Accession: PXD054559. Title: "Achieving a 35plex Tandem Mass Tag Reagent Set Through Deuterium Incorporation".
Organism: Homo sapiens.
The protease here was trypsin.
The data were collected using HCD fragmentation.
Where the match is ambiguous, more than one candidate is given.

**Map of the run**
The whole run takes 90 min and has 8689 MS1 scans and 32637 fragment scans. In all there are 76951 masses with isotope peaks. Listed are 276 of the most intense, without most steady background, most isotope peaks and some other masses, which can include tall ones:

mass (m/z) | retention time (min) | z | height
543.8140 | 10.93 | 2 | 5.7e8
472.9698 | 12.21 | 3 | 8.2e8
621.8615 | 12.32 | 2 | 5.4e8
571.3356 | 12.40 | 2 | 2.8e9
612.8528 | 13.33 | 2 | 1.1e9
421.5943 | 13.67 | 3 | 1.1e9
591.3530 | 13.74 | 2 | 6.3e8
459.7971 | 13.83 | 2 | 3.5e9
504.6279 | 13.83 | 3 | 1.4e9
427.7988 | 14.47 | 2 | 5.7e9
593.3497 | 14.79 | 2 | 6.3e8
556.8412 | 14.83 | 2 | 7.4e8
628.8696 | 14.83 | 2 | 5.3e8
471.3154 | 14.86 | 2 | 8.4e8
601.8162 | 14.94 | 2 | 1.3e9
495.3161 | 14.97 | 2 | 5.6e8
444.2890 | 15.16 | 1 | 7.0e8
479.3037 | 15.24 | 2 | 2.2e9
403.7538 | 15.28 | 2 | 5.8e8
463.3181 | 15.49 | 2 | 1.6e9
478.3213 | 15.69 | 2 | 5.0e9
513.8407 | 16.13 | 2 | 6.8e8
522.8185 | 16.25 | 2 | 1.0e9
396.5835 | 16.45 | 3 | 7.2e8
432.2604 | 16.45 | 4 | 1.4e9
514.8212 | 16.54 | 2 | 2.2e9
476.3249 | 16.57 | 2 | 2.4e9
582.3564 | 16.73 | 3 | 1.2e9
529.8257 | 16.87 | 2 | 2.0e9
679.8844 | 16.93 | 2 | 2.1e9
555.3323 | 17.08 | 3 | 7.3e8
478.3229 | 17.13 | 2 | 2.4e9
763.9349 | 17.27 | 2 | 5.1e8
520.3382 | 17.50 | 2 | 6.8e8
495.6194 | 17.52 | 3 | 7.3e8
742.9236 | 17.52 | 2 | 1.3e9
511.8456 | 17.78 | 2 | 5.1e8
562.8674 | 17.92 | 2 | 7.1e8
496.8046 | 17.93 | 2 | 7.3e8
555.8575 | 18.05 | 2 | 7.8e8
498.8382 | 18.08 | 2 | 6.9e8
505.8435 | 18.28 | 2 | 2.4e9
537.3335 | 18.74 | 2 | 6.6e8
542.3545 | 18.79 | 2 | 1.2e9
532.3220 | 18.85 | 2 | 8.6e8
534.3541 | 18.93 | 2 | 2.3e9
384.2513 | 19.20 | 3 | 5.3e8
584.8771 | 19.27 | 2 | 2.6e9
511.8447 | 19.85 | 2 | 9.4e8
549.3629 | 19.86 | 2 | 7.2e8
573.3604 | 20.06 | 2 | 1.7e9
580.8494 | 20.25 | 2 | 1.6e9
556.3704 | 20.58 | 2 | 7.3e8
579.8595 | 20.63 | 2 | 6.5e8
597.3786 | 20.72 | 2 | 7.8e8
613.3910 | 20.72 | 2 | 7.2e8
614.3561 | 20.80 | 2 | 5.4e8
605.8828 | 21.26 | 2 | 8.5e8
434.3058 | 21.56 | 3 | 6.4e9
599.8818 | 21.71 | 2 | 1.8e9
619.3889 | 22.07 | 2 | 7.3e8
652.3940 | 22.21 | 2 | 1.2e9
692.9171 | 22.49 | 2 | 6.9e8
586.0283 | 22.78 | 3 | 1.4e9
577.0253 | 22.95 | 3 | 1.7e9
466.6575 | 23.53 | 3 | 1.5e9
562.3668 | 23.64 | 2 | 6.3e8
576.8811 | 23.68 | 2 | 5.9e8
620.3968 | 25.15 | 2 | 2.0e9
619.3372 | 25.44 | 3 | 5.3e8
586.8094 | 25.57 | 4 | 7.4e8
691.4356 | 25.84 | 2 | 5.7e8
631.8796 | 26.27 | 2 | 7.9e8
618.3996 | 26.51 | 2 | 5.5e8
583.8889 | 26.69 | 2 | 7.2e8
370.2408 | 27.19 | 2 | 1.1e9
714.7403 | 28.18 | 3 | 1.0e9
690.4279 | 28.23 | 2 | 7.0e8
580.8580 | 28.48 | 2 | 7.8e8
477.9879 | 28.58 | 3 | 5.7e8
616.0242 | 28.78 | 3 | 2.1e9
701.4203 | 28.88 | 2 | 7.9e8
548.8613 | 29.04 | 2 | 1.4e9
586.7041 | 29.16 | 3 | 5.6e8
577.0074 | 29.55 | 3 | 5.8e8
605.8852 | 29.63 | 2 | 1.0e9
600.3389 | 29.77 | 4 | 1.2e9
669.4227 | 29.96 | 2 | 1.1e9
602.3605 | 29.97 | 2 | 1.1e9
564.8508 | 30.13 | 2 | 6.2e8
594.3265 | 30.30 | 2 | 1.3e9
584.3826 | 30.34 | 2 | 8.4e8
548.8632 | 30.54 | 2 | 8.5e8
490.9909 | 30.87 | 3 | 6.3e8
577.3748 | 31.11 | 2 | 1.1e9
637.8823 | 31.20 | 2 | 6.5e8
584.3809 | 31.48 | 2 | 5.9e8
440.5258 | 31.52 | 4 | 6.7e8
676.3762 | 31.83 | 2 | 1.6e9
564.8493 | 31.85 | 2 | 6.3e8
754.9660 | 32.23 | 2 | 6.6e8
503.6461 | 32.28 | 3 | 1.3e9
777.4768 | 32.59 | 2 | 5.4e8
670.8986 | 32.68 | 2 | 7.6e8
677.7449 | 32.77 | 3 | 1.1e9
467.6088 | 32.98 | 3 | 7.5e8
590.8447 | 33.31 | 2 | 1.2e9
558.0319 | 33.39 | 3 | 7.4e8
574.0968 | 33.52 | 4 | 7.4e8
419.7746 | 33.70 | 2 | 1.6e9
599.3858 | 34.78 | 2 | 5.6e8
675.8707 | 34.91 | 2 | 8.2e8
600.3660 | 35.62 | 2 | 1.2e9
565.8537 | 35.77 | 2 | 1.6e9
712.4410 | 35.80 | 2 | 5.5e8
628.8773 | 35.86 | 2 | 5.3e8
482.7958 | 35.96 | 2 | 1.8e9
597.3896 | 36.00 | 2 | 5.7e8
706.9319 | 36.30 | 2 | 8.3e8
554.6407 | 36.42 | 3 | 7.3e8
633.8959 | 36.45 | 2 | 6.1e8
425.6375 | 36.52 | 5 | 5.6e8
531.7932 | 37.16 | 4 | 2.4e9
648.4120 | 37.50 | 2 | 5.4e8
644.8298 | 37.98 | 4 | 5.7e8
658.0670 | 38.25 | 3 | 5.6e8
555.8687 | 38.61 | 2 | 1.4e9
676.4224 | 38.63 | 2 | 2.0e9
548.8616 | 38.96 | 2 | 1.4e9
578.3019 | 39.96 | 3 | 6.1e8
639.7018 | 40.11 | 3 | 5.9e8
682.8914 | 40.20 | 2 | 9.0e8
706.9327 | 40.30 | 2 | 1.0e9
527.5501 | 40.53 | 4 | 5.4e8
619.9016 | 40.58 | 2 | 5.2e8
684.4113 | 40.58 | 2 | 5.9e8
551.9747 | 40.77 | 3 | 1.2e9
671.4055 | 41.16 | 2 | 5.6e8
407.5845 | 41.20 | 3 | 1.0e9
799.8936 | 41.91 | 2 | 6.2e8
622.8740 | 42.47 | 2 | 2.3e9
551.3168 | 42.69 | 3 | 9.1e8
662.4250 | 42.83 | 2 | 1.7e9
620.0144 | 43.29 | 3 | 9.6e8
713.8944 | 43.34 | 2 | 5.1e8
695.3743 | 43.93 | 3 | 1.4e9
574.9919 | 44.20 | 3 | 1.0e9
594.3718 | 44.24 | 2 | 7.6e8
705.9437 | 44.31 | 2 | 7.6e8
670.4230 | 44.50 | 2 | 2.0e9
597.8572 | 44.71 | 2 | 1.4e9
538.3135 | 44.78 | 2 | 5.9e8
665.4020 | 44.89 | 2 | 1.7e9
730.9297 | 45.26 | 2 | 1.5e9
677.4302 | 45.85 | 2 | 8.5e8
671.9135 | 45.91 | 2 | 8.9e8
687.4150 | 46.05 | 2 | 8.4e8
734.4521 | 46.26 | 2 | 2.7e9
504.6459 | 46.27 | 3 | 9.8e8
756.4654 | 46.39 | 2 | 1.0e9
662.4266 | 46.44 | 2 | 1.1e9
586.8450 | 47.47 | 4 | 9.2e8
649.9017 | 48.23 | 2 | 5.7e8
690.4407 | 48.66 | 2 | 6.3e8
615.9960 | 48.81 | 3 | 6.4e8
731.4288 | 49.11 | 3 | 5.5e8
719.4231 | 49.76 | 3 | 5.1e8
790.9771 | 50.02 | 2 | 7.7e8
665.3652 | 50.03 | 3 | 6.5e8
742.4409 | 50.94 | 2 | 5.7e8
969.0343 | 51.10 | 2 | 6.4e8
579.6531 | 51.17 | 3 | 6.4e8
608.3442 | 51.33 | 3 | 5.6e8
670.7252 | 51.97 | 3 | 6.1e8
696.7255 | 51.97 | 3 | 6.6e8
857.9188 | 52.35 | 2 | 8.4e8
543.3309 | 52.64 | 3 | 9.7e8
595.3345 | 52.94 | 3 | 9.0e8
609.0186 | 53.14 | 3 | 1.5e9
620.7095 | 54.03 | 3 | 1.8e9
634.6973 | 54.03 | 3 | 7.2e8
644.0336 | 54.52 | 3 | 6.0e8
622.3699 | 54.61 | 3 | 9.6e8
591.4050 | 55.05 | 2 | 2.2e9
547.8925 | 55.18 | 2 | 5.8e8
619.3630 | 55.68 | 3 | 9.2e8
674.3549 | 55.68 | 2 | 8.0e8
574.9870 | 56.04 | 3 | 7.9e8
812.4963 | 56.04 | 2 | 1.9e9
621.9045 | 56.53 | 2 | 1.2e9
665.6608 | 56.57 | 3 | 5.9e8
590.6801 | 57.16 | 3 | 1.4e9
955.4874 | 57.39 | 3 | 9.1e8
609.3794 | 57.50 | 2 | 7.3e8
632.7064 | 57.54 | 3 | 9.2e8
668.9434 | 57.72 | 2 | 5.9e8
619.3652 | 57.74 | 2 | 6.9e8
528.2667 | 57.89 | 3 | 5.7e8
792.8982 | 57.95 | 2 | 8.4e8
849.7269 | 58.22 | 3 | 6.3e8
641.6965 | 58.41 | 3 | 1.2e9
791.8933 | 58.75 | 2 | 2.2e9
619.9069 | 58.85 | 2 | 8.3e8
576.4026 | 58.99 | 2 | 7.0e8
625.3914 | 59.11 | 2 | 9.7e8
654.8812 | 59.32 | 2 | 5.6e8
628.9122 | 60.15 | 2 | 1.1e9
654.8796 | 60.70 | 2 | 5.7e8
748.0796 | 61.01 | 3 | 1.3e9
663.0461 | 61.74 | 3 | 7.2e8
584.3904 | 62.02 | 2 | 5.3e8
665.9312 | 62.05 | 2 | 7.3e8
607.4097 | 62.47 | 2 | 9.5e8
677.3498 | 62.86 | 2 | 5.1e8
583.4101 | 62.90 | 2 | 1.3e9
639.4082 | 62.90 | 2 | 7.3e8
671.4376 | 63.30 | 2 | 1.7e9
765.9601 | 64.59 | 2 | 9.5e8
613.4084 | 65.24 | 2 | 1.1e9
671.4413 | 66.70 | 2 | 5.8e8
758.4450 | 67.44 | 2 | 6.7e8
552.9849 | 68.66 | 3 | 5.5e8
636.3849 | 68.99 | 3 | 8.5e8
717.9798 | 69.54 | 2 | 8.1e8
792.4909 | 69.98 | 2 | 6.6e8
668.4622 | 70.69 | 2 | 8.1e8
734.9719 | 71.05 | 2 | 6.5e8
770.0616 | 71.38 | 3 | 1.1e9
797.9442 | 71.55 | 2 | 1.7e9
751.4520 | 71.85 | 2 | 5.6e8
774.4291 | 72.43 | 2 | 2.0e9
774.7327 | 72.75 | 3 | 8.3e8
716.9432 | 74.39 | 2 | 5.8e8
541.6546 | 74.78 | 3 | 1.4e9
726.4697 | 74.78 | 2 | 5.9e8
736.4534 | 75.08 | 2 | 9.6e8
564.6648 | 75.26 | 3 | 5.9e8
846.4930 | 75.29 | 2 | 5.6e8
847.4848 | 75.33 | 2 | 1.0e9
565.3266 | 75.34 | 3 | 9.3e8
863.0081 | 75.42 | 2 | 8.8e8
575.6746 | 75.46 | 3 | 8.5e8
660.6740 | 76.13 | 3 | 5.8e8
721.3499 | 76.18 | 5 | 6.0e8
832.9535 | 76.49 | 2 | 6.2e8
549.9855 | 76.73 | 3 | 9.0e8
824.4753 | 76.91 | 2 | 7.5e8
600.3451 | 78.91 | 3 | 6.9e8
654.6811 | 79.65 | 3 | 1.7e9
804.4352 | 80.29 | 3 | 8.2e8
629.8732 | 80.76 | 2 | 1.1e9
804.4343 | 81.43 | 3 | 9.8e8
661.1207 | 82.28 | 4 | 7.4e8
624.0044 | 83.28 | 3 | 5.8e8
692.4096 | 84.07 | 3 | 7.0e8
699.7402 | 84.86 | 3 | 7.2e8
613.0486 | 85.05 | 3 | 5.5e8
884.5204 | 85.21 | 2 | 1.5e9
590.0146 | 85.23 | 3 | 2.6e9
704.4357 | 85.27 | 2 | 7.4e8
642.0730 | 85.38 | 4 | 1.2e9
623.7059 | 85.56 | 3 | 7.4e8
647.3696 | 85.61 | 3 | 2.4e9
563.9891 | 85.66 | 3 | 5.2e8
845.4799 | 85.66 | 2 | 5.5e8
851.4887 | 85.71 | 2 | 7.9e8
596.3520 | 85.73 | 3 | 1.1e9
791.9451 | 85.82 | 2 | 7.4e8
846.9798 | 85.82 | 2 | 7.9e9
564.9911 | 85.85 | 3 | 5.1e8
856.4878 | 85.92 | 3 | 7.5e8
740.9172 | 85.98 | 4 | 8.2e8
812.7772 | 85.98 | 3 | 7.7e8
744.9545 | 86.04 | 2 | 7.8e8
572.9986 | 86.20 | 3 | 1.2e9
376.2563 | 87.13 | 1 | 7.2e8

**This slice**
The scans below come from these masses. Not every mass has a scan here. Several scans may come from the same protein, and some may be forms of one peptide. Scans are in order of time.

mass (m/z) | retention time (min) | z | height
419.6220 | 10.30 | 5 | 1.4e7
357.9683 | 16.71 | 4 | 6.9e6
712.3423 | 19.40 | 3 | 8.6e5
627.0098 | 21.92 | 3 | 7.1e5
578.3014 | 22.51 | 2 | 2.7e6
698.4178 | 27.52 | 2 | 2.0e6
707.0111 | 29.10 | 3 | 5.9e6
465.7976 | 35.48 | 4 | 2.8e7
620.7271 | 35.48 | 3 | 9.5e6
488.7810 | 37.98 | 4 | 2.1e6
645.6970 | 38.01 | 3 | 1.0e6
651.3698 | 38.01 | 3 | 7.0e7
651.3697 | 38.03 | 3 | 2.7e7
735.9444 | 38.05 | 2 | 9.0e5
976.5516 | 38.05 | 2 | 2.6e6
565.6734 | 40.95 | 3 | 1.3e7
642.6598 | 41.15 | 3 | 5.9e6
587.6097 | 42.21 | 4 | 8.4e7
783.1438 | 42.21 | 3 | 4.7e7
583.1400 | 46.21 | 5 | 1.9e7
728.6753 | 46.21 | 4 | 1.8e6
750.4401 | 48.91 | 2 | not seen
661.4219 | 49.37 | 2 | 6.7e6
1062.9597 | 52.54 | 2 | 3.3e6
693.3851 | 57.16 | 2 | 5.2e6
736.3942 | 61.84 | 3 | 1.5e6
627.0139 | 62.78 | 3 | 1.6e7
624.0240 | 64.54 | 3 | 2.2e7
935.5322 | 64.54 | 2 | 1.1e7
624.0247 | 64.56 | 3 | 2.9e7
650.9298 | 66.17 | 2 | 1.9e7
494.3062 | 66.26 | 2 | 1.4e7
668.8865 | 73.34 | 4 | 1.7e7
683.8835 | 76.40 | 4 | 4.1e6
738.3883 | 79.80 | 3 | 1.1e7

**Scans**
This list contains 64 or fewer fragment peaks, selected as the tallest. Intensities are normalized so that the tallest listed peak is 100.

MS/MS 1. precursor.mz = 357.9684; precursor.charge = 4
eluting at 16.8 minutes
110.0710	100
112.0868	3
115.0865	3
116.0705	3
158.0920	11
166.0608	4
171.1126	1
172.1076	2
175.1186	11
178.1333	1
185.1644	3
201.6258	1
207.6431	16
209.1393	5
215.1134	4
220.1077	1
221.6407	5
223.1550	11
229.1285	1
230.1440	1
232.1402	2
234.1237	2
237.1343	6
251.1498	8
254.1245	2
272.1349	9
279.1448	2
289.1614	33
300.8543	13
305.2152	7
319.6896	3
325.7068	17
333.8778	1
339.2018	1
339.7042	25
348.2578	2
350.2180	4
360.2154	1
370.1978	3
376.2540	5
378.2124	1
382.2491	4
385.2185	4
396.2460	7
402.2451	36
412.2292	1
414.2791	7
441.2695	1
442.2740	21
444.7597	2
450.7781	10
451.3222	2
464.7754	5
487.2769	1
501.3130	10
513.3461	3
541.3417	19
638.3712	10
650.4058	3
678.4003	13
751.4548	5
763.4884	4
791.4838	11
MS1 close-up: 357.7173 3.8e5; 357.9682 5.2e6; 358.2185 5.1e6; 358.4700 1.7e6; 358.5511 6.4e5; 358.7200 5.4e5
Suggested sequence: [TMTpro]-HVHLHVLGGR
How sure: 99%
Identified fragments: imm(H) (110.0710), y4 (402.2451), y3 (289.1614), b3^2 (339.7042), b1 (442.2740), b2 (541.3417), b3 (678.4003), y1 (175.1186), internal-HL-28 (223.1550), y1-17 (158.0920), b4 (791.4838), y5 (501.3130), y6 (638.3712), y3-17 (272.1349), internal-HL (251.1498), b4^2 (396.2460), a1 (414.2791), cleaved tag (305.2152), internal-VH (237.1343), b5^2 (464.7754), b1^2 (221.6407), internal-VH-28 (209.1393), y7 (751.4548), internal-VHL (350.2180), y2-17 (215.1134), y4-17 (385.2185), a4 (763.4884), a3 (650.4058), a2 (513.3461), y6^2 (319.6896), imm(R-17) (112.0868), y8^2 (444.7597), y2 (232.1402), internal-VHLH (487.2769), internal-LG (171.1126), y4^2 (201.6258)

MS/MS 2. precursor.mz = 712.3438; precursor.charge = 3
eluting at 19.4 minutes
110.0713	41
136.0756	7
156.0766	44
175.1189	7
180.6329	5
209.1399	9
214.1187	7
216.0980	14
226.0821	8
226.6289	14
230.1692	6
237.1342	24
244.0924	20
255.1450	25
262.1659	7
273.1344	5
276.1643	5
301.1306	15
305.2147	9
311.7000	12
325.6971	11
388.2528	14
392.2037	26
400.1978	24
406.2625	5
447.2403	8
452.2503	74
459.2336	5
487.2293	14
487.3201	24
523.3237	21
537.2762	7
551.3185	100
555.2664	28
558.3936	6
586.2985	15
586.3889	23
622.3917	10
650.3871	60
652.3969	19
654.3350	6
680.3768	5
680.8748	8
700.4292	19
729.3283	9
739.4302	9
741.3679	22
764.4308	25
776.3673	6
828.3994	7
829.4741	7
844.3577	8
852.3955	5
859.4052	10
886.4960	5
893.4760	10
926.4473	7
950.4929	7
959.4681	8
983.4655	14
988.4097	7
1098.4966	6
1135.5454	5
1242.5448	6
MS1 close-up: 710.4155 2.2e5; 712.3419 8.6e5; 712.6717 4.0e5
Suggested sequence: [TMTpro]-M[Oxidation]VVNEGSDGGQSVYHVH
How sure: 99%
Identified fragments: b2 (551.3185), b1 (452.2503), b3 (650.3871), y1 (156.0766), imm(H) (110.0713), y4 (555.2664), y3 (392.2037), b4 (764.4308), y2 (255.1450), y2-18 (237.1342), b2-64 (487.3201), internal-VYH (400.1978), b3-64 (586.3889), y6 (741.3679), a2 (523.3237), internal-NE (244.0924), b4-64 (700.4292), internal-YH (301.1306), internal-SVYH (487.2293), internal-QS (216.0980), y9 (983.4655), b5 (893.4760), a3 (622.3917), cleaved tag (305.2147), internal-NE-18 (226.0821), internal-VN (214.1187), b5-64 (829.4741), imm(Y) (136.0756), b6 (950.4929), y8 (926.4473), y5 (654.3350), y10 (1098.4966), y12 (1242.5448), y7-17 (852.3955), internal-YH-28 (273.1344), b6-64 (886.4960)

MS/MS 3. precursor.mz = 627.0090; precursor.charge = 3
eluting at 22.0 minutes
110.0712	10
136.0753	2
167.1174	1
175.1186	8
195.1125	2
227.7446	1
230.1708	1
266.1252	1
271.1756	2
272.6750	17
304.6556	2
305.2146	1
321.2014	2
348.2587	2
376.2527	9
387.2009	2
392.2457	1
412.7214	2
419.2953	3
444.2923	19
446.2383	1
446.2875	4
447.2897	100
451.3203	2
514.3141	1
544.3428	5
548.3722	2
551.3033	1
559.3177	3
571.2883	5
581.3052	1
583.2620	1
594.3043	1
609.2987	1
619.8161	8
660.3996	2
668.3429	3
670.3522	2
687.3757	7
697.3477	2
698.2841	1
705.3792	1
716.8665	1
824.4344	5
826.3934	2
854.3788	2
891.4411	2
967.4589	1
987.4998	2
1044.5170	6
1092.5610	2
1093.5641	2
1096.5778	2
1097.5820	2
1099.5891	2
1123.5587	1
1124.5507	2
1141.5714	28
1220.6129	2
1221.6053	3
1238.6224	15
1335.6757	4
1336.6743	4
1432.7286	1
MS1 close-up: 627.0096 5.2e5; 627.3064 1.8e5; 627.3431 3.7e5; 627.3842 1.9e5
Suggested sequence: [TMTpro]-AAPPPPGYHQN[Deamidated]GVIR
How sure: 99%
Identified fragments: b2 (447.2897), y10 (1141.5714), y4 (444.2923), y11 (1238.6224), imm(H) (110.0712), b1 (376.2527), y11^2 (619.8161), y1 (175.1186), y6 (687.3757), y9 (1044.5170), y7 (824.4344), b3 (544.3428), y10^2 (571.2883), y12 iso1 (1336.6743), y12 (1335.6757), y12^2 (668.3429), y11-17 (1221.6053), a2 (419.2953), y5 (559.3177), y7^2 (412.7214), a1 (348.2587), y10-17 (1124.5507), y6-17 (670.3522), imm(Y) (136.0753), y8 (987.4998), y2-17 (271.1756), internal-PP (195.1125), y13 (1432.7286), y13^2 (716.8665), internal-PPPPG (446.2383), internal-PPPPGY (609.2987), internal-PP-28 (167.1174), cleaved tag (305.2146), internal-PGYHQN[Deamidated] (698.2841), internal-HQ (266.1252), internal-PGYHQ (583.2620)

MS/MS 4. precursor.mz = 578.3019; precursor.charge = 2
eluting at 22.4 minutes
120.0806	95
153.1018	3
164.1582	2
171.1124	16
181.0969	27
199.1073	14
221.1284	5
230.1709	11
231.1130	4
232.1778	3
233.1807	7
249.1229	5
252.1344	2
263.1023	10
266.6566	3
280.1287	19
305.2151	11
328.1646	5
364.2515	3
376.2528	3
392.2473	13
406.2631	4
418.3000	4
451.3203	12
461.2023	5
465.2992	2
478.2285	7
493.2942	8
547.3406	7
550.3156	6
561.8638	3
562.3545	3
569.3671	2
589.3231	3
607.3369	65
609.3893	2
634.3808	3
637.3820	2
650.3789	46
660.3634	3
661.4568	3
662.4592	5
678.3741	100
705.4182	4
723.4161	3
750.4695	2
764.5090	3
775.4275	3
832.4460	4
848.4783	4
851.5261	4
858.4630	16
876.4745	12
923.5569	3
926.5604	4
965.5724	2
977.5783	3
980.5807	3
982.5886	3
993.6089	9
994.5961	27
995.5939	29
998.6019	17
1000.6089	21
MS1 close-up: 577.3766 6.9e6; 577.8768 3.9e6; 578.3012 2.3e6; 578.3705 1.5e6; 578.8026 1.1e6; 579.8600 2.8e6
Suggested sequence: [TMTpro]-STGGAPTFN
How sure: 99%
Identified fragments: b5 (678.3741), imm(F) (120.0806), b4 (607.3369), a5 (650.3789), internal-PT-18 (181.0969), y2 (280.1287), b7-18 (858.4630), internal-PT-28 (171.1124), internal-PT (199.1073), b1 (392.2473), b7 (876.4745), cleaved tag (305.2151), y2-17 (263.1023), b2 (493.2942), y4 (478.2285), b3 (550.3156), y4-17 (461.2023), internal-TF-28 (221.1284), internal-TF (249.1229), a7 (848.4783), internal-TF-18 (231.1130), b4-18 (589.3231), a1 (364.2515), b6 (775.4275), b5-18 (660.3634), a2 (465.2992)

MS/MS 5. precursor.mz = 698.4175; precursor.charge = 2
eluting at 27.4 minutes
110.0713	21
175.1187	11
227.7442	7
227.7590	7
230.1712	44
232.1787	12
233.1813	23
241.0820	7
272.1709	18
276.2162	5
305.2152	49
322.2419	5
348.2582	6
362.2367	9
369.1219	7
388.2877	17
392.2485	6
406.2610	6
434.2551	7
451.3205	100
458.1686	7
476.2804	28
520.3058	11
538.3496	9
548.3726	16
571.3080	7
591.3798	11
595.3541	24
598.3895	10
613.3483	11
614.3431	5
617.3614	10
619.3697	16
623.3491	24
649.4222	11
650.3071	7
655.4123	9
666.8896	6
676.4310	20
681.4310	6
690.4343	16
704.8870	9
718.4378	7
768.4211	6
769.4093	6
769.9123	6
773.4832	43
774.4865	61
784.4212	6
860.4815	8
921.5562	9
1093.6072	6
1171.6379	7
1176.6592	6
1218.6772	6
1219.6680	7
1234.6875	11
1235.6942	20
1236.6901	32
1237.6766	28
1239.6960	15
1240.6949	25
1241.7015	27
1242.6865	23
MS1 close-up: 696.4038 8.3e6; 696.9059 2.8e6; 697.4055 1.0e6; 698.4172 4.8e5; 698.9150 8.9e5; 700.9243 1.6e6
Suggested sequence: [TMTpro]-GNFPPQK[TMTpro]
How sure: 90%
Identified fragments: y1 (451.3205), cleaved tag (305.2152), y4 (773.4832), b2 (476.2804), b3 (623.3491), a3 (595.3541), y3 (676.4310), b1 (362.2367)

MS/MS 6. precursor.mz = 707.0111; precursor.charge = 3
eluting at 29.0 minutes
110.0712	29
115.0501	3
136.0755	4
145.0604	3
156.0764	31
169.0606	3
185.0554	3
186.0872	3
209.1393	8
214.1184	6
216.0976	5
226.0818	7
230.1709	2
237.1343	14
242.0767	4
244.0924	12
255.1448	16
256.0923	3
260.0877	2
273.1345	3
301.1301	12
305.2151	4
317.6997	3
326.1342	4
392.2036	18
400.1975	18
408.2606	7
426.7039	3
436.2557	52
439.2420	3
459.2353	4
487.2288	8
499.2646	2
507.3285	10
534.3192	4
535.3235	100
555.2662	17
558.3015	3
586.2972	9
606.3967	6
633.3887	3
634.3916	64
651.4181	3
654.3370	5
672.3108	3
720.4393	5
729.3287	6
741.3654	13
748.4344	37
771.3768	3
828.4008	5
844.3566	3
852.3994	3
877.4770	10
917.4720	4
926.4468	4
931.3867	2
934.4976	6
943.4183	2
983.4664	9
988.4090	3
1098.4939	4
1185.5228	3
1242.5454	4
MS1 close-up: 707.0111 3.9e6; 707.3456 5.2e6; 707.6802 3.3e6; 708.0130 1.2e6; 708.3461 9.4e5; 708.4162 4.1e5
Relative to scan 2, this peptide measures about 16.00 Da lighter. Shared peaks include that scan's y3, y4, y5, y6, y8, y9, y10 and y12. Shifted by that mass: that scan's b1 to 436.2557, b2 to 535.3235, b3 to 634.3916, b4 to 748.4344, b5 to 877.4770.
Suggested sequence: [TMTpro]-MVVNEGSDGGQSVYHVH
How sure: 99%
Identified fragments: b2 (535.3235), b3 (634.3916), b1 (436.2557), b4 (748.4344), y1 (156.0764), imm(H) (110.0712), internal-VYH (400.1975), y3 (392.2036), y4 (555.2662), y2 (255.1448), y2-18 (237.1343), y6 (741.3654), internal-NE (244.0924), internal-YH (301.1301), b5 (877.4770), a2 (507.3285), y9 (983.4664), internal-SVYH (487.2288), internal-NE-18 (226.0818), a1 (408.2606), b6 (934.4976), internal-VN (214.1184), a3 (606.3967), internal-QS (216.0976), y5 (654.3370), a4 (720.4393), y10 (1098.4939), y12 (1242.5454), imm(Y) (136.0755), internal-GSD-18 (242.0767), y8 (926.4468), cleaved tag (305.2151), b6-17 (917.4720), internal-YH-28 (273.1345), internal-GG (115.0501), y7-17 (852.3994), y11 (1185.5228), internal-GS (145.0604), internal-GQ (186.0872), y7-17^2 (426.7039), internal-VYHV (499.2646), internal-GSD (260.0877)

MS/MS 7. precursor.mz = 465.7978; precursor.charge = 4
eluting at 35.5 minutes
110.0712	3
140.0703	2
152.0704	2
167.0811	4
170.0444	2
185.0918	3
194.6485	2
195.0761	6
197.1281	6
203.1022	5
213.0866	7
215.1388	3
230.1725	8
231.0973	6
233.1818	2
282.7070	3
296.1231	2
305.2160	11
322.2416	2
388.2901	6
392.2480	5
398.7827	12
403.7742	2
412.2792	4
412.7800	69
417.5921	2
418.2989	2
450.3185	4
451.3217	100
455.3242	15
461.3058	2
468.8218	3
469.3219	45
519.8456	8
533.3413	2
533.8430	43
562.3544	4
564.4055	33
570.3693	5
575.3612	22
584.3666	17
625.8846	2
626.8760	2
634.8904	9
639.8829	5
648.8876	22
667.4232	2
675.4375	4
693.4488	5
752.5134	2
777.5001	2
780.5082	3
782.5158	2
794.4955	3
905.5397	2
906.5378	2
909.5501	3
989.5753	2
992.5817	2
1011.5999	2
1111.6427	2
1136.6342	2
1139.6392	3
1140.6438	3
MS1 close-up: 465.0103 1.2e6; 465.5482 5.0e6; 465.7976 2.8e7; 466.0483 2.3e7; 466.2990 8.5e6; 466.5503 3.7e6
Suggested sequence: [TMTpro]-SK[TMTpro]IETEIK[TMTpro]
How sure: 99%
Identified fragments: y1 (451.3217), b2^2 (412.7800), b3^2 (469.3219), b4^2 (533.8430), y2 (564.4055), b5-18^2 (575.3612), b6^2 (648.8876), b5^2 (584.3666), cleaved tag (305.2160), internal-ET-18 (213.0866), internal-ET (231.0973), b6-18^2 (639.8829), y3 (693.4488), internal-ET-28 (203.1022), b1 (392.2480), y3-18 (675.4375), y4 (794.4955), y2^2 (282.7070), b2-18^2 (403.7742)

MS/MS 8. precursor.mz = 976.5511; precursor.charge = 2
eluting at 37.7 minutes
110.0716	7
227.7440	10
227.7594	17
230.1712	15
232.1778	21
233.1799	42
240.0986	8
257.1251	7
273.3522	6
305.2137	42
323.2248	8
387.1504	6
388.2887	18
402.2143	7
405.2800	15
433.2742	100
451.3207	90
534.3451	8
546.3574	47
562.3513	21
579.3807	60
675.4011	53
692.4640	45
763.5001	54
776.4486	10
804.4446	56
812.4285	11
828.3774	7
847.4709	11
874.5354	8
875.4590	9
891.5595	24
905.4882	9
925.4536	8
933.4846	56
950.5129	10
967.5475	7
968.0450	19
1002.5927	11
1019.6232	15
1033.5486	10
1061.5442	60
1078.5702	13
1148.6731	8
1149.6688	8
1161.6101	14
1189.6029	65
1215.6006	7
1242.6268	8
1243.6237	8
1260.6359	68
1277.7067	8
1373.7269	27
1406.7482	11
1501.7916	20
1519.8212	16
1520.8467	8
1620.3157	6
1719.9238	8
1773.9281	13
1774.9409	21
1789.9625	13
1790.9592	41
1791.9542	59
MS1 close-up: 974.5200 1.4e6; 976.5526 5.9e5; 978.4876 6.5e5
Suggested sequence: [TMTpro]-QLEEEQQALQK[TMTpro]
How sure: 99%
Identified fragments: b1 (433.2742), y1 (451.3207), b8 (1260.6359), b7 (1189.6029), y2 (579.3807), b6 (1061.5442), b5 (933.4846), b4 (804.4446), y4 (763.5001), b3 (675.4011), b2 (546.3574), y3 (692.4640), cleaved tag (305.2137), b9 (1373.7269), y5 (891.5595), y2-17 (562.3513), b10 (1501.7916), precursor-17^2 (968.0450), y10 (1519.8212), a1 (405.2800), y6 (1019.6232), a7 (1161.6101), y9 (1406.7482), y6-17 (1002.5927), a6 (1033.5486), a4 (776.4486), a5 (905.4882), b8-17 (1243.6237), b8-18 (1242.6268), y8 (1277.7067), y5-17 (874.5354), internal-QQ (257.1251), precursor-18^2 (967.5475), internal-EEQ (387.1504)

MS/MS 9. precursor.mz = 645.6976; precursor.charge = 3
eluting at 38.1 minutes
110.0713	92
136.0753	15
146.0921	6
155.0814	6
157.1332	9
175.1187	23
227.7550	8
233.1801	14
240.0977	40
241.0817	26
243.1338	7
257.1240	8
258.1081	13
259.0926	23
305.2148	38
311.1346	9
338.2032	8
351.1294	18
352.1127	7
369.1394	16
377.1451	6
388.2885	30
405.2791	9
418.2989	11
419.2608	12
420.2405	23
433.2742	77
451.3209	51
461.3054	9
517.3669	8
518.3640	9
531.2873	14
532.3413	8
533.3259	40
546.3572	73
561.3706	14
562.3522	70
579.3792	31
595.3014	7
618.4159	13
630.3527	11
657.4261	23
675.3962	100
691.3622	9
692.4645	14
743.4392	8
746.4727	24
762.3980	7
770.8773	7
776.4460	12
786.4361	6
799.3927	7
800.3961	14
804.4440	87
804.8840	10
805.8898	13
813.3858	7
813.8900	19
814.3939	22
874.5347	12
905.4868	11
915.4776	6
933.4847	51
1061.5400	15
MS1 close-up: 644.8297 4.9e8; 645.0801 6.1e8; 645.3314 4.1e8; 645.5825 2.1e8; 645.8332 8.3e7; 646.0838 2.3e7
Suggested sequence: not identified

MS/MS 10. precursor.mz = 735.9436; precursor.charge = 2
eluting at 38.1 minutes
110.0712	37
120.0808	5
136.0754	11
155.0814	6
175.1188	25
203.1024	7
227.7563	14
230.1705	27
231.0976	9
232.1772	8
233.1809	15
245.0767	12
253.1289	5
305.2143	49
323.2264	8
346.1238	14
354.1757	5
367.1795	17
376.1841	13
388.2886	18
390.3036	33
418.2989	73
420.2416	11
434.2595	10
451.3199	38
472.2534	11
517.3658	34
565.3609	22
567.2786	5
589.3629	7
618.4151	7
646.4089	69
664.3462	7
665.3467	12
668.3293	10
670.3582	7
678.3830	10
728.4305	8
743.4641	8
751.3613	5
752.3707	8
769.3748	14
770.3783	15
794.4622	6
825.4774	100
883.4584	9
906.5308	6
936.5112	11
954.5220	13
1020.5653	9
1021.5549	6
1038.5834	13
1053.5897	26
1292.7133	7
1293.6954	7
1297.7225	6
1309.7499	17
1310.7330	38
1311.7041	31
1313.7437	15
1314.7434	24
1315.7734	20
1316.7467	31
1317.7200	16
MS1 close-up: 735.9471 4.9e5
Suggested sequence: [TMTpro]-IVEPYNK[TMTpro]
How sure: 99%
Identified fragments: y4 (825.4774), b1 (418.2989), b3 (646.4089), cleaved tag (305.2143), y1 (451.3199), b2 (517.3658), a1 (390.3036), y6 (1053.5897), y2 (565.3609), y5 (954.5220), y5-18 (936.5112), imm(Y) (136.0754), b6 (1020.5653), y3 (728.4305), b4 (743.4641), a3 (618.4151), b5 (906.5308)

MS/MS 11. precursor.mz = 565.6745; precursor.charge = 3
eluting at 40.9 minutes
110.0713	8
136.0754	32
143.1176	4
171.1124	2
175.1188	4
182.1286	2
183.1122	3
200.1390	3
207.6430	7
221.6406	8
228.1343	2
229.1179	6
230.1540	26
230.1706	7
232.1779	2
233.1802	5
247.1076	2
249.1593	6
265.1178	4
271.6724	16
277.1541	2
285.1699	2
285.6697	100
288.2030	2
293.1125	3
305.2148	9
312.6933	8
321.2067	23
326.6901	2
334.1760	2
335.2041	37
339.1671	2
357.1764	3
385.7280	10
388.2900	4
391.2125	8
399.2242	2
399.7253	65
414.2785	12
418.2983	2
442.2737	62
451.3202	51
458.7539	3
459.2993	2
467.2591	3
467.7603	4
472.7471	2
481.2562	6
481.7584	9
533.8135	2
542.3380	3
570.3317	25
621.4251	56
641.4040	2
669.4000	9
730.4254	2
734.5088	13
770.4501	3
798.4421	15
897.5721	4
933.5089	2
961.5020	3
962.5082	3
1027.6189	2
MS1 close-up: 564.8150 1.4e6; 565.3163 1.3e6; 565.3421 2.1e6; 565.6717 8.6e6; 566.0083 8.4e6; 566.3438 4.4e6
Suggested sequence: [TMTpro]-HQVEYLGLK[TMTpro]
How sure: 99%
Identified fragments: b2^2 (285.6697), b4^2 (399.7253), b1 (442.2737), y3 (621.4251), y1 (451.3202), b3^2 (335.2041), imm(Y) (136.0754), b2 (570.3317), b4 (798.4421), y4 (734.5088), a1 (414.2785), cleaved tag (305.2148), b3 (669.4000), b4-17^2 (391.2125), b1^2 (221.6406), imm(H) (110.0713), b5^2 (481.2562), internal-VE (229.1179), internal-EY-28 (265.1178), internal-LG-28 (143.1176), y5 (897.5721), b5 iso1 (962.5082), a4 (770.4501), a2 (542.3380), internal-QV-28 (200.1390), internal-EY (293.1125), internal-QVE (357.1764), b5 (961.5020), b5-17^2 (472.7471), a3 (641.4040), internal-QV (228.1343), b2-17^2 (277.1541), a5 (933.5089), b3-17^2 (326.6901), internal-QVE-18 (339.1671), internal-LG (171.1124), internal-YLG (334.1760)

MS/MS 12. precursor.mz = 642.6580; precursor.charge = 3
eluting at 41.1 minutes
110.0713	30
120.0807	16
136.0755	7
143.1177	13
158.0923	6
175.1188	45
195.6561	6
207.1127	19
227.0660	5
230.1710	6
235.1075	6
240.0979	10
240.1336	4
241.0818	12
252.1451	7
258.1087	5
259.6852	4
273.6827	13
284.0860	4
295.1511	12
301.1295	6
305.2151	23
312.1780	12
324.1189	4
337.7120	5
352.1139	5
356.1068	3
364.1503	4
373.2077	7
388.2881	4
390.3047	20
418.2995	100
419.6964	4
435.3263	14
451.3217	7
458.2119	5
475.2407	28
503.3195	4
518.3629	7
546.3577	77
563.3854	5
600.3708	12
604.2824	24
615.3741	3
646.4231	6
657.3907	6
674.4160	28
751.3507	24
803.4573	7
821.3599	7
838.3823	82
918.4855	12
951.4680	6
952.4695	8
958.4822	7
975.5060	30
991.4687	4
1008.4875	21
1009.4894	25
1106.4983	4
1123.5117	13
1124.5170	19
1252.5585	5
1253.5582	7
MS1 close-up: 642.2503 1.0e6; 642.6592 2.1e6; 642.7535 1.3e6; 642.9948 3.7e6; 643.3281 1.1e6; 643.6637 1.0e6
Suggested sequence: [TMTpro]-LQQEDGISFEYHR
How sure: 99%
Identified fragments: b1 (418.2995), y6 (838.3823), b2 (546.3577), y1 (175.1188), imm(H) (110.0713), b6 (975.5060), b3 (674.4160), y3 (475.2407), y8 iso1 (1009.4894), y5 (751.3507), y4 (604.2824), cleaved tag (305.2151), y8 (1008.4875), a1 (390.3047), internal-SF-28 (207.1127), y9 iso1 (1124.5170), imm(F) (120.0807), y9 (1123.5117), b5 (918.4855), y2 (312.1780), y2-17 (295.1511), internal-QE-18 (240.0979), a2 (518.3629), y6-17 (821.3599), imm(Y) (136.0755), b4 (803.4573), b6-17 (958.4822), a3 (646.4231), internal-YH (301.1295), y1-17 (158.0923), internal-SF (235.1075), b3-17 (657.3907), y7 (951.4680), y3-17 (458.2119), internal-QE (258.1087), y10 (1252.5585), internal-SFE (364.1503), y8-17 (991.4687), y6^2 (419.6964), y9-17 (1106.4983)

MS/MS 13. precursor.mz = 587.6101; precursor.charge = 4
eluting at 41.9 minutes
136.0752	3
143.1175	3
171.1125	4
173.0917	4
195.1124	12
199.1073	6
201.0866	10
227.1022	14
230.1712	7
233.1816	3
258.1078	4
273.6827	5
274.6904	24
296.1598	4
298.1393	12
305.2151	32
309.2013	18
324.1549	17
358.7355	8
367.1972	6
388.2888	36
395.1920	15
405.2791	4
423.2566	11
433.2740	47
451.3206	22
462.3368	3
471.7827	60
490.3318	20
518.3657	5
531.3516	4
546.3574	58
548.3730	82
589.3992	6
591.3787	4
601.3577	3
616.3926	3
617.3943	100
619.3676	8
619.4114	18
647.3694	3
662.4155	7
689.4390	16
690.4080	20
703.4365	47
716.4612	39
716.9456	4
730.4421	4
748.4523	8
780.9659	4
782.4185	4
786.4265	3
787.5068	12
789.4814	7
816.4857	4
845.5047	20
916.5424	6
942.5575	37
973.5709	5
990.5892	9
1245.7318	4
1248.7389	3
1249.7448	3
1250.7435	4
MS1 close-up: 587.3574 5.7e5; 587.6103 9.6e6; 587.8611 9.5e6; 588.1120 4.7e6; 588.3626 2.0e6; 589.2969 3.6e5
Suggested sequence: [TMTpro]-QLAVAEGK[TMTpro]PPEAPK[TMTpro]
How sure: 99%
Identified fragments: b3 (617.3943), y2 (548.3730), y6^2 (471.7827), b2 (546.3574), b8^2 (703.4365), b1 (433.2740), b4 (716.4612), y6 (942.5575), cleaved tag (305.2151), y2^2 (274.6904), y1 (451.3206), internal-GK[TMTpro] (490.3318), y5 (845.5047), internal-AEGK[TMTpro] (690.4080), y3 (619.4114), internal-PPE (324.1549), internal-PPEA (395.1920), internal-PE (227.1022), internal-PEA (298.1393), internal-PP (195.1124), b5 (787.5068), y5^2 (423.2566), internal-AE (201.0866), y4 (748.4523), internal-PE-28 (199.1073), b6 (916.5424), a3 (589.3992), b7 (973.5709), a2 (518.3657), y10^2 (816.4857), y9^2 (780.9659), y4-18 (730.4421), internal-AV (171.1125), a1 (405.2791), internal-AE-28 (173.0917), internal-AEG (258.1078), y2-17 (531.3516), internal-AV-28 (143.1175), internal-GK[TMTpro]-28 (462.3368), y12^3 (601.3577)

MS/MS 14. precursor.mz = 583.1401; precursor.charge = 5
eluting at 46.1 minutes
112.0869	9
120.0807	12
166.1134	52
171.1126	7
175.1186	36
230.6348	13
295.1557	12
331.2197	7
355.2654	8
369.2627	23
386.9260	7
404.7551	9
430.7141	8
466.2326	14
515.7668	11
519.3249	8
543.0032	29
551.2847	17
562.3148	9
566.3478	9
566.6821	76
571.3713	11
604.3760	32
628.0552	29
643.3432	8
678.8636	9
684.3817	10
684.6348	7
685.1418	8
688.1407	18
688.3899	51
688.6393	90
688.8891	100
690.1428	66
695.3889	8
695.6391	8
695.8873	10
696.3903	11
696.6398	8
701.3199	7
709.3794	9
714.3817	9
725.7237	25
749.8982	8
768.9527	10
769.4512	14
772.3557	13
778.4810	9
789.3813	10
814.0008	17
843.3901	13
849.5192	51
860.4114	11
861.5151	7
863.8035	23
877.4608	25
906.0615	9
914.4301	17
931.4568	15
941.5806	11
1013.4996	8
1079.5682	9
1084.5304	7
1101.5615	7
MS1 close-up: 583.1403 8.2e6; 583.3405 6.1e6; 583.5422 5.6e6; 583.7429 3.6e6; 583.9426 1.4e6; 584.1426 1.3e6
Suggested sequence: [TMTpro]-K[TMTpro]PPARPSAAAAAIAVAAAEEERR
How sure: 99%
Identified fragments: b12^3 (566.6821), y2^2 (166.1134), b12^2 (849.5192), y1 (175.1186), b13^3 (604.3760), b11^3 (543.0032), b14^3 (628.0552), y22^3 (725.7237), y18^2 (877.4608), b1^2 (369.2627), y10^2 (551.2847), y8-17 (914.4301), b11^2 (814.0008), y8 (931.4568), y8^2 (466.2326), y7-17 (843.3901), y6-17 (772.3557), y3^2 (230.6348), y4^2 (295.1557), b14^2 (941.5806), b5-17^2 (571.3713), y9^2 (515.7668), y6 (789.3813), y13^2 (678.8636), b13^2 (906.0615), y22-17^2 (1079.5682), y14^2 (714.3817), b10^2 (778.4810), imm(R-17) (112.0869), y15^2 (749.8982), y12^2 (643.3432), b10^3 (519.3249), y9-17 (1013.4996), y7^2 (430.7141), b5^3 (386.9260), y2 (331.2197), y10-17 (1084.5304), y10 (1101.5615), y5-17 (701.3199), internal-AV (171.1126)

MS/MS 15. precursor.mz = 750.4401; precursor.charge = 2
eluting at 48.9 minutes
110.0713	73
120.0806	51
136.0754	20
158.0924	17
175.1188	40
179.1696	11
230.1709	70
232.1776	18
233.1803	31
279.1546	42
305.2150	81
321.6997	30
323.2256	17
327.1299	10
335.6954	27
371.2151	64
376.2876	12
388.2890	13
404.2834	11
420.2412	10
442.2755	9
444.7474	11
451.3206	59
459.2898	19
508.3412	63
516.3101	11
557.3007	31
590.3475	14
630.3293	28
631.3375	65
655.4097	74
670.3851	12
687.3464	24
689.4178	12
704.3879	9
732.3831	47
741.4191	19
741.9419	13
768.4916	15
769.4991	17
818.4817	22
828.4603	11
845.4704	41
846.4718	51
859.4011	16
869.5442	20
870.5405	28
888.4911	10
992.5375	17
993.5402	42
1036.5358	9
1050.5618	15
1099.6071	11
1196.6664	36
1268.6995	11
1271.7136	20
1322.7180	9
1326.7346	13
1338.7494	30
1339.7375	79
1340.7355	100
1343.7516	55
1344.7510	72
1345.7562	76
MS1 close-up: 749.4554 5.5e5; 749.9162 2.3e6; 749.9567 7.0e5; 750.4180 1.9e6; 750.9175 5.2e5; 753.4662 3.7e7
Suggested sequence: [TMTpro]-PGGDTIFGK[TMTpro]
How sure: 99%
Identified fragments: cleaved tag (305.2150), y3 (655.4097), b4 (631.3375), y2 (508.3412), y1 (451.3206), imm(F) (120.0806), b5 (732.3831), b6 (845.4704), y5 (869.5442), b2 (459.2898), b7 (992.5375), y4 (768.4916), b3 (516.3101), a5 (704.3879)

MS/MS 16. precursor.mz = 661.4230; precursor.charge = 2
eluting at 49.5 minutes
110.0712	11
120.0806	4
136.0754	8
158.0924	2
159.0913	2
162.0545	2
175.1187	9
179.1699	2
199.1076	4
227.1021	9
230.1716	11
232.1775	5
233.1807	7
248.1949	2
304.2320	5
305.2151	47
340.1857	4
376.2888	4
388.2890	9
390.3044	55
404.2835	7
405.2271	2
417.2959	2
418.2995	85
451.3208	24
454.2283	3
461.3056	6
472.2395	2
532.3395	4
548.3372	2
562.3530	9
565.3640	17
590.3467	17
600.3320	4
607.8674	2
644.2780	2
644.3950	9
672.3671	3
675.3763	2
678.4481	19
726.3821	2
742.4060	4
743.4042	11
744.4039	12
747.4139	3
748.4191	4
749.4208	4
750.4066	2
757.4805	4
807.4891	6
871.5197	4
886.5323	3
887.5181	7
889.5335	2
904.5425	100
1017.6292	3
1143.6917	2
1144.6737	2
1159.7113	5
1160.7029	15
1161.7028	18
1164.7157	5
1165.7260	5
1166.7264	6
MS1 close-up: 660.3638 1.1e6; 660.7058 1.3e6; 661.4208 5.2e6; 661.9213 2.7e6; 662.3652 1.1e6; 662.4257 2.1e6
Suggested sequence: [TMTpro]-IPELGGK[TMTpro]
How sure: 98%
Identified fragments: y6 (904.5425), b1 (418.2995), a1 (390.3044), cleaved tag (305.2151), y1 (451.3208), y4 (678.4481), y3 (565.3640), internal-PE (227.1021), b3 (644.3950), y6-17 (887.5181), y5 (807.4891), internal-PE-28 (199.1076), internal-PEL (340.1857), b6 (871.5197), b4 (757.4805), internal-PELGG (454.2283), y6-18 (886.5323), y3-17 (548.3372)

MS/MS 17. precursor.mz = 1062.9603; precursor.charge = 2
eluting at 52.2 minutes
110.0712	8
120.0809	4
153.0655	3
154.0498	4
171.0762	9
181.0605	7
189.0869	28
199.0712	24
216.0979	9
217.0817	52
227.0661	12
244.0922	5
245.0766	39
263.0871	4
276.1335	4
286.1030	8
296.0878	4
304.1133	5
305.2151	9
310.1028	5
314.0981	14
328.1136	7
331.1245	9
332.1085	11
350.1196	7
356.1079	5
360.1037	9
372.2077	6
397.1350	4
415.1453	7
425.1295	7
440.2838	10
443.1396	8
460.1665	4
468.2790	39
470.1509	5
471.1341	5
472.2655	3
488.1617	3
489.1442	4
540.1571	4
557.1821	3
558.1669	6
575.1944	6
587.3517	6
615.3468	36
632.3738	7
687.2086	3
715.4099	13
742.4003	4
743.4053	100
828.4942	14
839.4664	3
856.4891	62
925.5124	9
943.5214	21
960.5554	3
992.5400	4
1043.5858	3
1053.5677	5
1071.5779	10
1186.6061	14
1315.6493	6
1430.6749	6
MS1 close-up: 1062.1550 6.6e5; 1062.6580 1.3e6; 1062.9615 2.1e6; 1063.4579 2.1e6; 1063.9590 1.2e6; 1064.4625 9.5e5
Suggested sequence: [TMTpro]-YFQISQDEDESESED
How sure: 99%
Identified fragments: b3 (743.4053), b4 (856.4891), internal-ES (217.0817), b1 (468.2790), y2-18 (245.0766), b2 (615.3468), internal-ES-28 (189.0869), internal-ES-18 (199.0712), b5 (943.5214), b7 (1186.6061), a4 (828.4942), a3 (715.4099), y3-18 (332.1085), a1 (440.2838), b6 (1071.5779), cleaved tag (305.2151), internal-SQ (216.0979), internal-SQD (331.1245), internal-DED (360.1037), b5-18 (925.5124), internal-SES-18 (286.1030), y3 (350.1196), a2 (587.3517), b9 (1430.6749), b8 (1315.6493), internal-QD (244.0922), b6-18 (1053.5677), internal-SES (304.1133), y2 (263.0871), internal-SQDE (460.1665), internal-DEDE (489.1442), imm(F) (120.0809), internal-FQ (276.1335), b4-17 (839.4664), a6 (1043.5858), internal-QDED (488.1617)

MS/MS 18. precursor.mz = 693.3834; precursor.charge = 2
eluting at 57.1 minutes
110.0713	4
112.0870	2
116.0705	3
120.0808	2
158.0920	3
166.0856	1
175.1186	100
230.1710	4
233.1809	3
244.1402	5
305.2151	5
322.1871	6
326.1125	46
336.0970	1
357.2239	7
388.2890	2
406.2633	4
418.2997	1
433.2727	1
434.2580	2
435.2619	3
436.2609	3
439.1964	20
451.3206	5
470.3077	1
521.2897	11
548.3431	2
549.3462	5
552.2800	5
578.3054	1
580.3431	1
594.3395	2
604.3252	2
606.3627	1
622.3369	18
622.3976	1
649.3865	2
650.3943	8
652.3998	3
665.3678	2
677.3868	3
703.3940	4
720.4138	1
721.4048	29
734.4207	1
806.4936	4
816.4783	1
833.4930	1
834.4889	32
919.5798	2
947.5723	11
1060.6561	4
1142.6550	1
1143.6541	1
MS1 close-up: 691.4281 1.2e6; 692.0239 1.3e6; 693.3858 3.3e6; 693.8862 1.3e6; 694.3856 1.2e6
Suggested sequence: [TMTpro]-TDTVLILC[Trioxidation]R
How sure: 90%
Identified fragments: y1 (175.1186), y2 (326.1125), b5 (834.4889), b4 (721.4048), y3 (439.1964), b3 (622.3369), b2 (521.2897), b6 (947.5723), cleaved tag (305.2151), y4 (552.2800), b4-18 (703.3940), a5 (806.4936), b1 (406.2633), b7 (1060.6561), y1-17 (158.0920), b3-18 (604.3252), imm(R-17) (112.0870), a6 (919.5798), a3 (594.3395), y5 (665.3678), b5-18 (816.4783)

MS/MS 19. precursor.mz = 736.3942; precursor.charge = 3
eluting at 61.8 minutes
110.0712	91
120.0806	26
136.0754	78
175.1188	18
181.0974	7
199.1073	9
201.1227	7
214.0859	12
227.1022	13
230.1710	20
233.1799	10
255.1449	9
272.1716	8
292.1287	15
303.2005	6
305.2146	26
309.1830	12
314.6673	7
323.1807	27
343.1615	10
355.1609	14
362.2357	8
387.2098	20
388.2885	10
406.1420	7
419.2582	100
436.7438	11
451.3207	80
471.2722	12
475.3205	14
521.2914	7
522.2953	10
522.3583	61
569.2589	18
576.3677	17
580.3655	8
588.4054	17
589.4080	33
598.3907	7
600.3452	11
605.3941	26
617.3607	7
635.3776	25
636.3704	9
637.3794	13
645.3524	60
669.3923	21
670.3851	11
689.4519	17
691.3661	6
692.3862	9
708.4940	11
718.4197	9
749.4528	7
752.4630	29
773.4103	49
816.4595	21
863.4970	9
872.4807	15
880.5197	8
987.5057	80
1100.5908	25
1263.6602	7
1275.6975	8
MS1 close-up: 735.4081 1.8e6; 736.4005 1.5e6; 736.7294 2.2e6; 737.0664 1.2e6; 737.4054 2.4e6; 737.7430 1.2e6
Suggested sequence: [TMTpro]-NPEQVDLYQFM[Oxidation]AK[TMTpro]
How sure: 99%
Identified fragments: b1 (419.2582), y1 (451.3207), b6 (987.5057), imm(Y) (136.0754), y2 (522.3583), b3 (645.3524), b4 (773.4103), y4-64 (752.4630), cleaved tag (305.2146), imm(F) (120.0806), y3-64 (605.3941), b7 (1100.5908), y4 (816.4595), y3 (669.3923), internal-PEQVD (569.2589), internal-YQ (292.1287), b5 (872.4807), internal-PEQ (355.1609), internal-PE (227.1022), internal-QVD (343.1615), internal-PE-28 (199.1073), y5-64 (880.5197), a3 (617.3607), b8 (1263.6602)

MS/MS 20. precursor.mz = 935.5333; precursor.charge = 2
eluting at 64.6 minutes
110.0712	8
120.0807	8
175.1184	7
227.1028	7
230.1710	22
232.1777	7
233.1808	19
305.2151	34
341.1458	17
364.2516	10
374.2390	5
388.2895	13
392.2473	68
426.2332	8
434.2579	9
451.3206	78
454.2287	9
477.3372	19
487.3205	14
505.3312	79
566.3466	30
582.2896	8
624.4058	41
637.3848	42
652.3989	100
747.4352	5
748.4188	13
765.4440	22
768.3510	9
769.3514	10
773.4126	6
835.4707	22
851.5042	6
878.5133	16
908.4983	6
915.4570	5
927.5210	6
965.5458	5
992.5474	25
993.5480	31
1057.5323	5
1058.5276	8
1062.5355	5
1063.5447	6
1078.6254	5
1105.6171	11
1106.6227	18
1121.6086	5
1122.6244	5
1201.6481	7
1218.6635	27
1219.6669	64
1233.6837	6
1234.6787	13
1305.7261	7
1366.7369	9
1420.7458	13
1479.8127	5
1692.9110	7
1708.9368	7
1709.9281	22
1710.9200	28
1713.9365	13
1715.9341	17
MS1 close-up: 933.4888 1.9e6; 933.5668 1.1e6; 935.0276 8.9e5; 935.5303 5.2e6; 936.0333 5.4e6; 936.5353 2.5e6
Suggested sequence: [TMTpro]-SLFPENLQADK[TMTpro]
How sure: 99%
Identified fragments: b3 (652.3989), b2 (505.3312), y1 (451.3206), b1 (392.2473), y3 (637.3848), a3 (624.4058), cleaved tag (305.2151), y2 (566.3466), y8 (1218.6635), b6 (992.5474), y4 (765.4440), a2 (477.3372), internal-PEN (341.1458), b2-18 (487.3205), y4-17 (748.4188), b7 (1105.6171), a1 (364.2516), internal-PENL (454.2287), imm(F) (120.0807), internal-PENLQ (582.2896), internal-PE (227.1028), y8-17 (1201.6481), b8 (1233.6837), y4-18 (747.4352), y7 (1121.6086)

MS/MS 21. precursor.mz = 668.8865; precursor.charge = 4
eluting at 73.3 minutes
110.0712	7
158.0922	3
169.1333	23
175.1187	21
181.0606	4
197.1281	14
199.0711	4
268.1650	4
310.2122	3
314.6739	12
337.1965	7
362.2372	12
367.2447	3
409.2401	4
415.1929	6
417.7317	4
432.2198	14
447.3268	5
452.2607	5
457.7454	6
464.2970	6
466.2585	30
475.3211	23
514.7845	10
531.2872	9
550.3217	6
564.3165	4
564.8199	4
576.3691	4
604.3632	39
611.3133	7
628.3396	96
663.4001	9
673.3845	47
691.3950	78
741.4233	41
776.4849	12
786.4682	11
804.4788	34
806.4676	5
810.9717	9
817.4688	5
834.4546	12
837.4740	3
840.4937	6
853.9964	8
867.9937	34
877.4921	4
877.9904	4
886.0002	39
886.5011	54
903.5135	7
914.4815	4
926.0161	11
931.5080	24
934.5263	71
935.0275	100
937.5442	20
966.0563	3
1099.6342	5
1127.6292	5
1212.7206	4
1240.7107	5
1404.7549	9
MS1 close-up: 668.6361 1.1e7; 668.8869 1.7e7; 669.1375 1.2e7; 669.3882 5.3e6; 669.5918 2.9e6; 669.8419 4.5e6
Suggested sequence: [TMTpro]-GLESLPPLRPQQNPVLPVAGER selected as M+1
How sure: 99%
Identified fragments: y17^2 iso1 (935.0275), y6 (628.3396), b4 (691.3950), y17^2 (934.5263), y16^2 iso1 (886.5011), b4-18 (673.3845), y7 (741.4233), y16^2 (886.0002), b3 (604.3632), b13^2 (867.9937), b5 (804.4788), internal-PV-28 (169.1333), b2 (475.3211), y1 (175.1187), y9 (937.5442), internal-PV (197.1281), y4 (432.2198), a5 (776.4849), b1 (362.2372), y6^2 (314.6739), y17-17^2 (926.0161), b5-18 (786.4682), a4 (663.4001), y13 (1404.7549), y5 (531.2872), b12^2 (810.9717), y6-17 (611.3133), y4-17 (415.1929), internal-PPLR (464.2970), y8 (840.4937), a2 (447.3268), y16-17^2 iso1 (877.9904), internal-PVA (268.1650), a3 (576.3691), y16-17^2 (877.4921), b15^2 (966.0563), internal-PLR (367.2447), y1-17 (158.0922), internal-PVL (310.2122), y15^2 (837.4740)

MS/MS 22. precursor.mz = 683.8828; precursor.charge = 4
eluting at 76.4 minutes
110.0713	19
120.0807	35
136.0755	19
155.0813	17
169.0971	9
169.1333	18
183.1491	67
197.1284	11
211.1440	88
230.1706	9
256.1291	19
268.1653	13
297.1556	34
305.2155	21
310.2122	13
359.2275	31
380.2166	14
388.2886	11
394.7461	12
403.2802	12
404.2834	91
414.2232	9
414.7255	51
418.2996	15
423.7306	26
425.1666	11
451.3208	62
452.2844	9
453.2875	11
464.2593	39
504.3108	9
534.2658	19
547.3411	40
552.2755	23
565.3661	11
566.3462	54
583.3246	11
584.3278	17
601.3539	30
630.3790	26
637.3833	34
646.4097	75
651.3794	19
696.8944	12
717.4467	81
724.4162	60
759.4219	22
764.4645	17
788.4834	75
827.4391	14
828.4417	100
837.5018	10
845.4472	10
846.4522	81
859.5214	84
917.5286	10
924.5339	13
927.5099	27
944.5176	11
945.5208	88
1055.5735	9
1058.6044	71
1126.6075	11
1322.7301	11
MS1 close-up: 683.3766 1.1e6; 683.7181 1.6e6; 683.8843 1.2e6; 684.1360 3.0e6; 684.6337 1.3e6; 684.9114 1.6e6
Suggested sequence: [TMTpro]-LEVAAAPGTPAQPVAMSLSADK[TMTpro]
How sure: 99%
Identified fragments: b6 (859.5214), b4 (717.4467), b3 (646.4097), b5 (788.4834), y1 (451.3208), y4 (724.4162), y2 (566.3462), b2 (547.3411), y3 (637.3833), internal-PAQ (297.1556), internal-PGTPAQ (552.2755), cleaved tag (305.2155), internal-PGT (256.1291), b1 (418.2996), internal-PVA (268.1653), y6 (924.5339), y10 (1322.7301), y8 (1126.6075), y5 (837.5018), y7 (1055.5735)

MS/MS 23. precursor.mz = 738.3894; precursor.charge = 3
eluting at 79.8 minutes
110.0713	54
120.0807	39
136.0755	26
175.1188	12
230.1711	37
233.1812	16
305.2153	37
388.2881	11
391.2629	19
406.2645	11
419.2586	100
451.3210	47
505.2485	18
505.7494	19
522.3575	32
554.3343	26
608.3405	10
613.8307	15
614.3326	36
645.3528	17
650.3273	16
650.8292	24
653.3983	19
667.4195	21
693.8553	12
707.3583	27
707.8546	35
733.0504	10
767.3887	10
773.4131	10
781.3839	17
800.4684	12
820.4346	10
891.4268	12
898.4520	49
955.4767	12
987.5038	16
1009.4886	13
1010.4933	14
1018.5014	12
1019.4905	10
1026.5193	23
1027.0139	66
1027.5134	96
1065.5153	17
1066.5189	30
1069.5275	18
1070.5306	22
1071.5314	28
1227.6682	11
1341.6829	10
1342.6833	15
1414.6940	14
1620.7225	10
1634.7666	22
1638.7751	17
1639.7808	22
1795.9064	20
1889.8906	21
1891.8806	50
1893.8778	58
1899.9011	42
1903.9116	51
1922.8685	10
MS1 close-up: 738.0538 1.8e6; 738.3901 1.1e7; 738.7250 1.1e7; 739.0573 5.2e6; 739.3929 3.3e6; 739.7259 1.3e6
Compared with scan 19, the neutral mass is about 5.99 Da heavier. Shared peaks include that scan's b1, b3, b4, y1 and y2.
Suggested sequence: [TMTpro]-NPEQVDLYQFMAK[TMTpro] and a sodium ion in place of a proton (+21.982 Da), position not fixed by the fragments
How sure: 90%
Identified fragments: b1 (419.2586), y1 (451.3210), imm(F) (120.0807), cleaved tag (305.2153), y2 (522.3575), imm(Y) (136.0755), y3 (653.3983), a1 (391.2629), b3 (645.3528), y8 iso1 (1342.6833), b6 iso1 (1010.4933), b6 (1009.4886), y4 (800.4684), y8 (1341.6829), b4 (773.4131)

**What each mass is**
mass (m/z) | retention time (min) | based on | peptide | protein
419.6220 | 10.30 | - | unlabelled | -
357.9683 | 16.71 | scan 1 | [TMTpro]-HVHLHVLGGR | HINT1
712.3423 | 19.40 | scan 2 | [TMTpro]-M[Oxidation]VVNEGSDGGQSVYHVH | HINT1
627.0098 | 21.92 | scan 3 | [TMTpro]-AAPPPPGYHQN[Deamidated]GVIR | MYO1E
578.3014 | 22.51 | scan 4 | [TMTpro]-STGGAPTFN | PFN1
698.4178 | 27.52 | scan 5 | [TMTpro]-GNFPPQK[TMTpro] | UTP18
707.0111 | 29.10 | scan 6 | [TMTpro]-MVVNEGSDGGQSVYHVH | HINT1
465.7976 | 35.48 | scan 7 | [TMTpro]-SK[TMTpro]IETEIK[TMTpro] | CACYBP
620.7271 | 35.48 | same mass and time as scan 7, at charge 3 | [TMTpro]-SK[TMTpro]IETEIK[TMTpro] | CACYBP
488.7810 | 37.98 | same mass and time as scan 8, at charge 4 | [TMTpro]-QLEEEQQALQK[TMTpro] | TPM2
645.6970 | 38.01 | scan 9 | unlabelled | -
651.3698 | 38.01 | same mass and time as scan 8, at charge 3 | [TMTpro]-QLEEEQQALQK[TMTpro] | TPM2
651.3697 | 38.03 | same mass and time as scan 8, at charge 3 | [TMTpro]-QLEEEQQALQK[TMTpro] | TPM2
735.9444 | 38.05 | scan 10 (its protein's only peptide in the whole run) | [TMTpro]-IVEPYNK[TMTpro] | COG5 (rests on one peptide)
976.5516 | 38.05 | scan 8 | [TMTpro]-QLEEEQQALQK[TMTpro] | TPM2
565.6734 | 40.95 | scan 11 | [TMTpro]-HQVEYLGLK[TMTpro] | MYO1E (or a close relative)
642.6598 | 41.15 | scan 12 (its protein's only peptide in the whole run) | [TMTpro]-LQQEDGISFEYHR | CPE (rests on one peptide)
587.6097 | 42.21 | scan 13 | [TMTpro]-QLAVAEGK[TMTpro]PPEAPK[TMTpro] | MARS1
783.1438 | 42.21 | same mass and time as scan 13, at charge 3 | [TMTpro]-QLAVAEGK[TMTpro]PPEAPK[TMTpro] | MARS1
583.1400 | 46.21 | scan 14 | [TMTpro]-K[TMTpro]PPARPSAAAAAIAVAAAEEERR | UTP18
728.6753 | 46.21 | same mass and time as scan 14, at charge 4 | [TMTpro]-K[TMTpro]PPARPSAAAAAIAVAAAEEERR | UTP18
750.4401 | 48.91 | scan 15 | [TMTpro]-PGGDTIFGK[TMTpro] | HINT1
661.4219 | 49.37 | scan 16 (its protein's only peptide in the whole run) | [TMTpro]-IPELGGK[TMTpro] | KMT2C (rests on one peptide)
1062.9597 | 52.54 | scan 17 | [TMTpro]-YFQISQDEDESESED | RPL22L1
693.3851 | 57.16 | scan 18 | [TMTpro]-TDTVLILC[Trioxidation]R | CACYBP
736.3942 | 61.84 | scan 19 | [TMTpro]-NPEQVDLYQFM[Oxidation]AK[TMTpro] | MARS1
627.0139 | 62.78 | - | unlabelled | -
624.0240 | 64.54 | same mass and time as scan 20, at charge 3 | [TMTpro]-SLFPENLQADK[TMTpro] | MYO1E
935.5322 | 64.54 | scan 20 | [TMTpro]-SLFPENLQADK[TMTpro] | MYO1E
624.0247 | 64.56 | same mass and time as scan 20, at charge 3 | [TMTpro]-SLFPENLQADK[TMTpro] | MYO1E
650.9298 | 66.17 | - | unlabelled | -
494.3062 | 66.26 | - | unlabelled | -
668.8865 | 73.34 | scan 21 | [TMTpro]-GLESLPPLRPQQNPVLPVAGER selected as M+1 | MARS1
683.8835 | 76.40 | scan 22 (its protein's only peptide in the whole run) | [TMTpro]-LEVAAAPGTPAQPVAMSLSADK[TMTpro] | COMMD4 (rests on one peptide)
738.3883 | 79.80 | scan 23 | [TMTpro]-NPEQVDLYQFMAK[TMTpro] with a sodium ion in place of a proton (+21.982 Da); the site is not settled | MARS1

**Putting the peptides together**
- Scans 1, 2, 6 and 15: 3 peptides of Adenosine 5'-monophosphoramidase HINT1 (HINT1, P49773). These scans cover residues 13-21 and 96-119 of its 126 residues.
- Scans 3, 11 and 20: 3 peptides of Unconventional myosin-Ie (MYO1E, Q12965). These scans cover residues 544-554, 605-613 and 954-968 of its 1108 residues. 1 of the peptides could also come from a close relative.
- Scans 5 and 14: 2 peptides of U3 small nucleolar RNA-associated protein 18 homolog (UTP18, Q9Y5J1). These scans cover residues 49-71 and 132-138 of its 556 residues.
- Scans 7 and 18: 2 peptides of Calcyclin-binding protein (CACYBP, Q9HB71). These scans cover residues 34-41 and 147-155 of its 228 residues.
- Scans 13, 19, 21 and 23: 3 peptides of Methionine--tRNA ligase, cytoplasmic (MARS1, P56192). These scans cover residues 243-264, 542-554 and 882-895 of its 900 residues.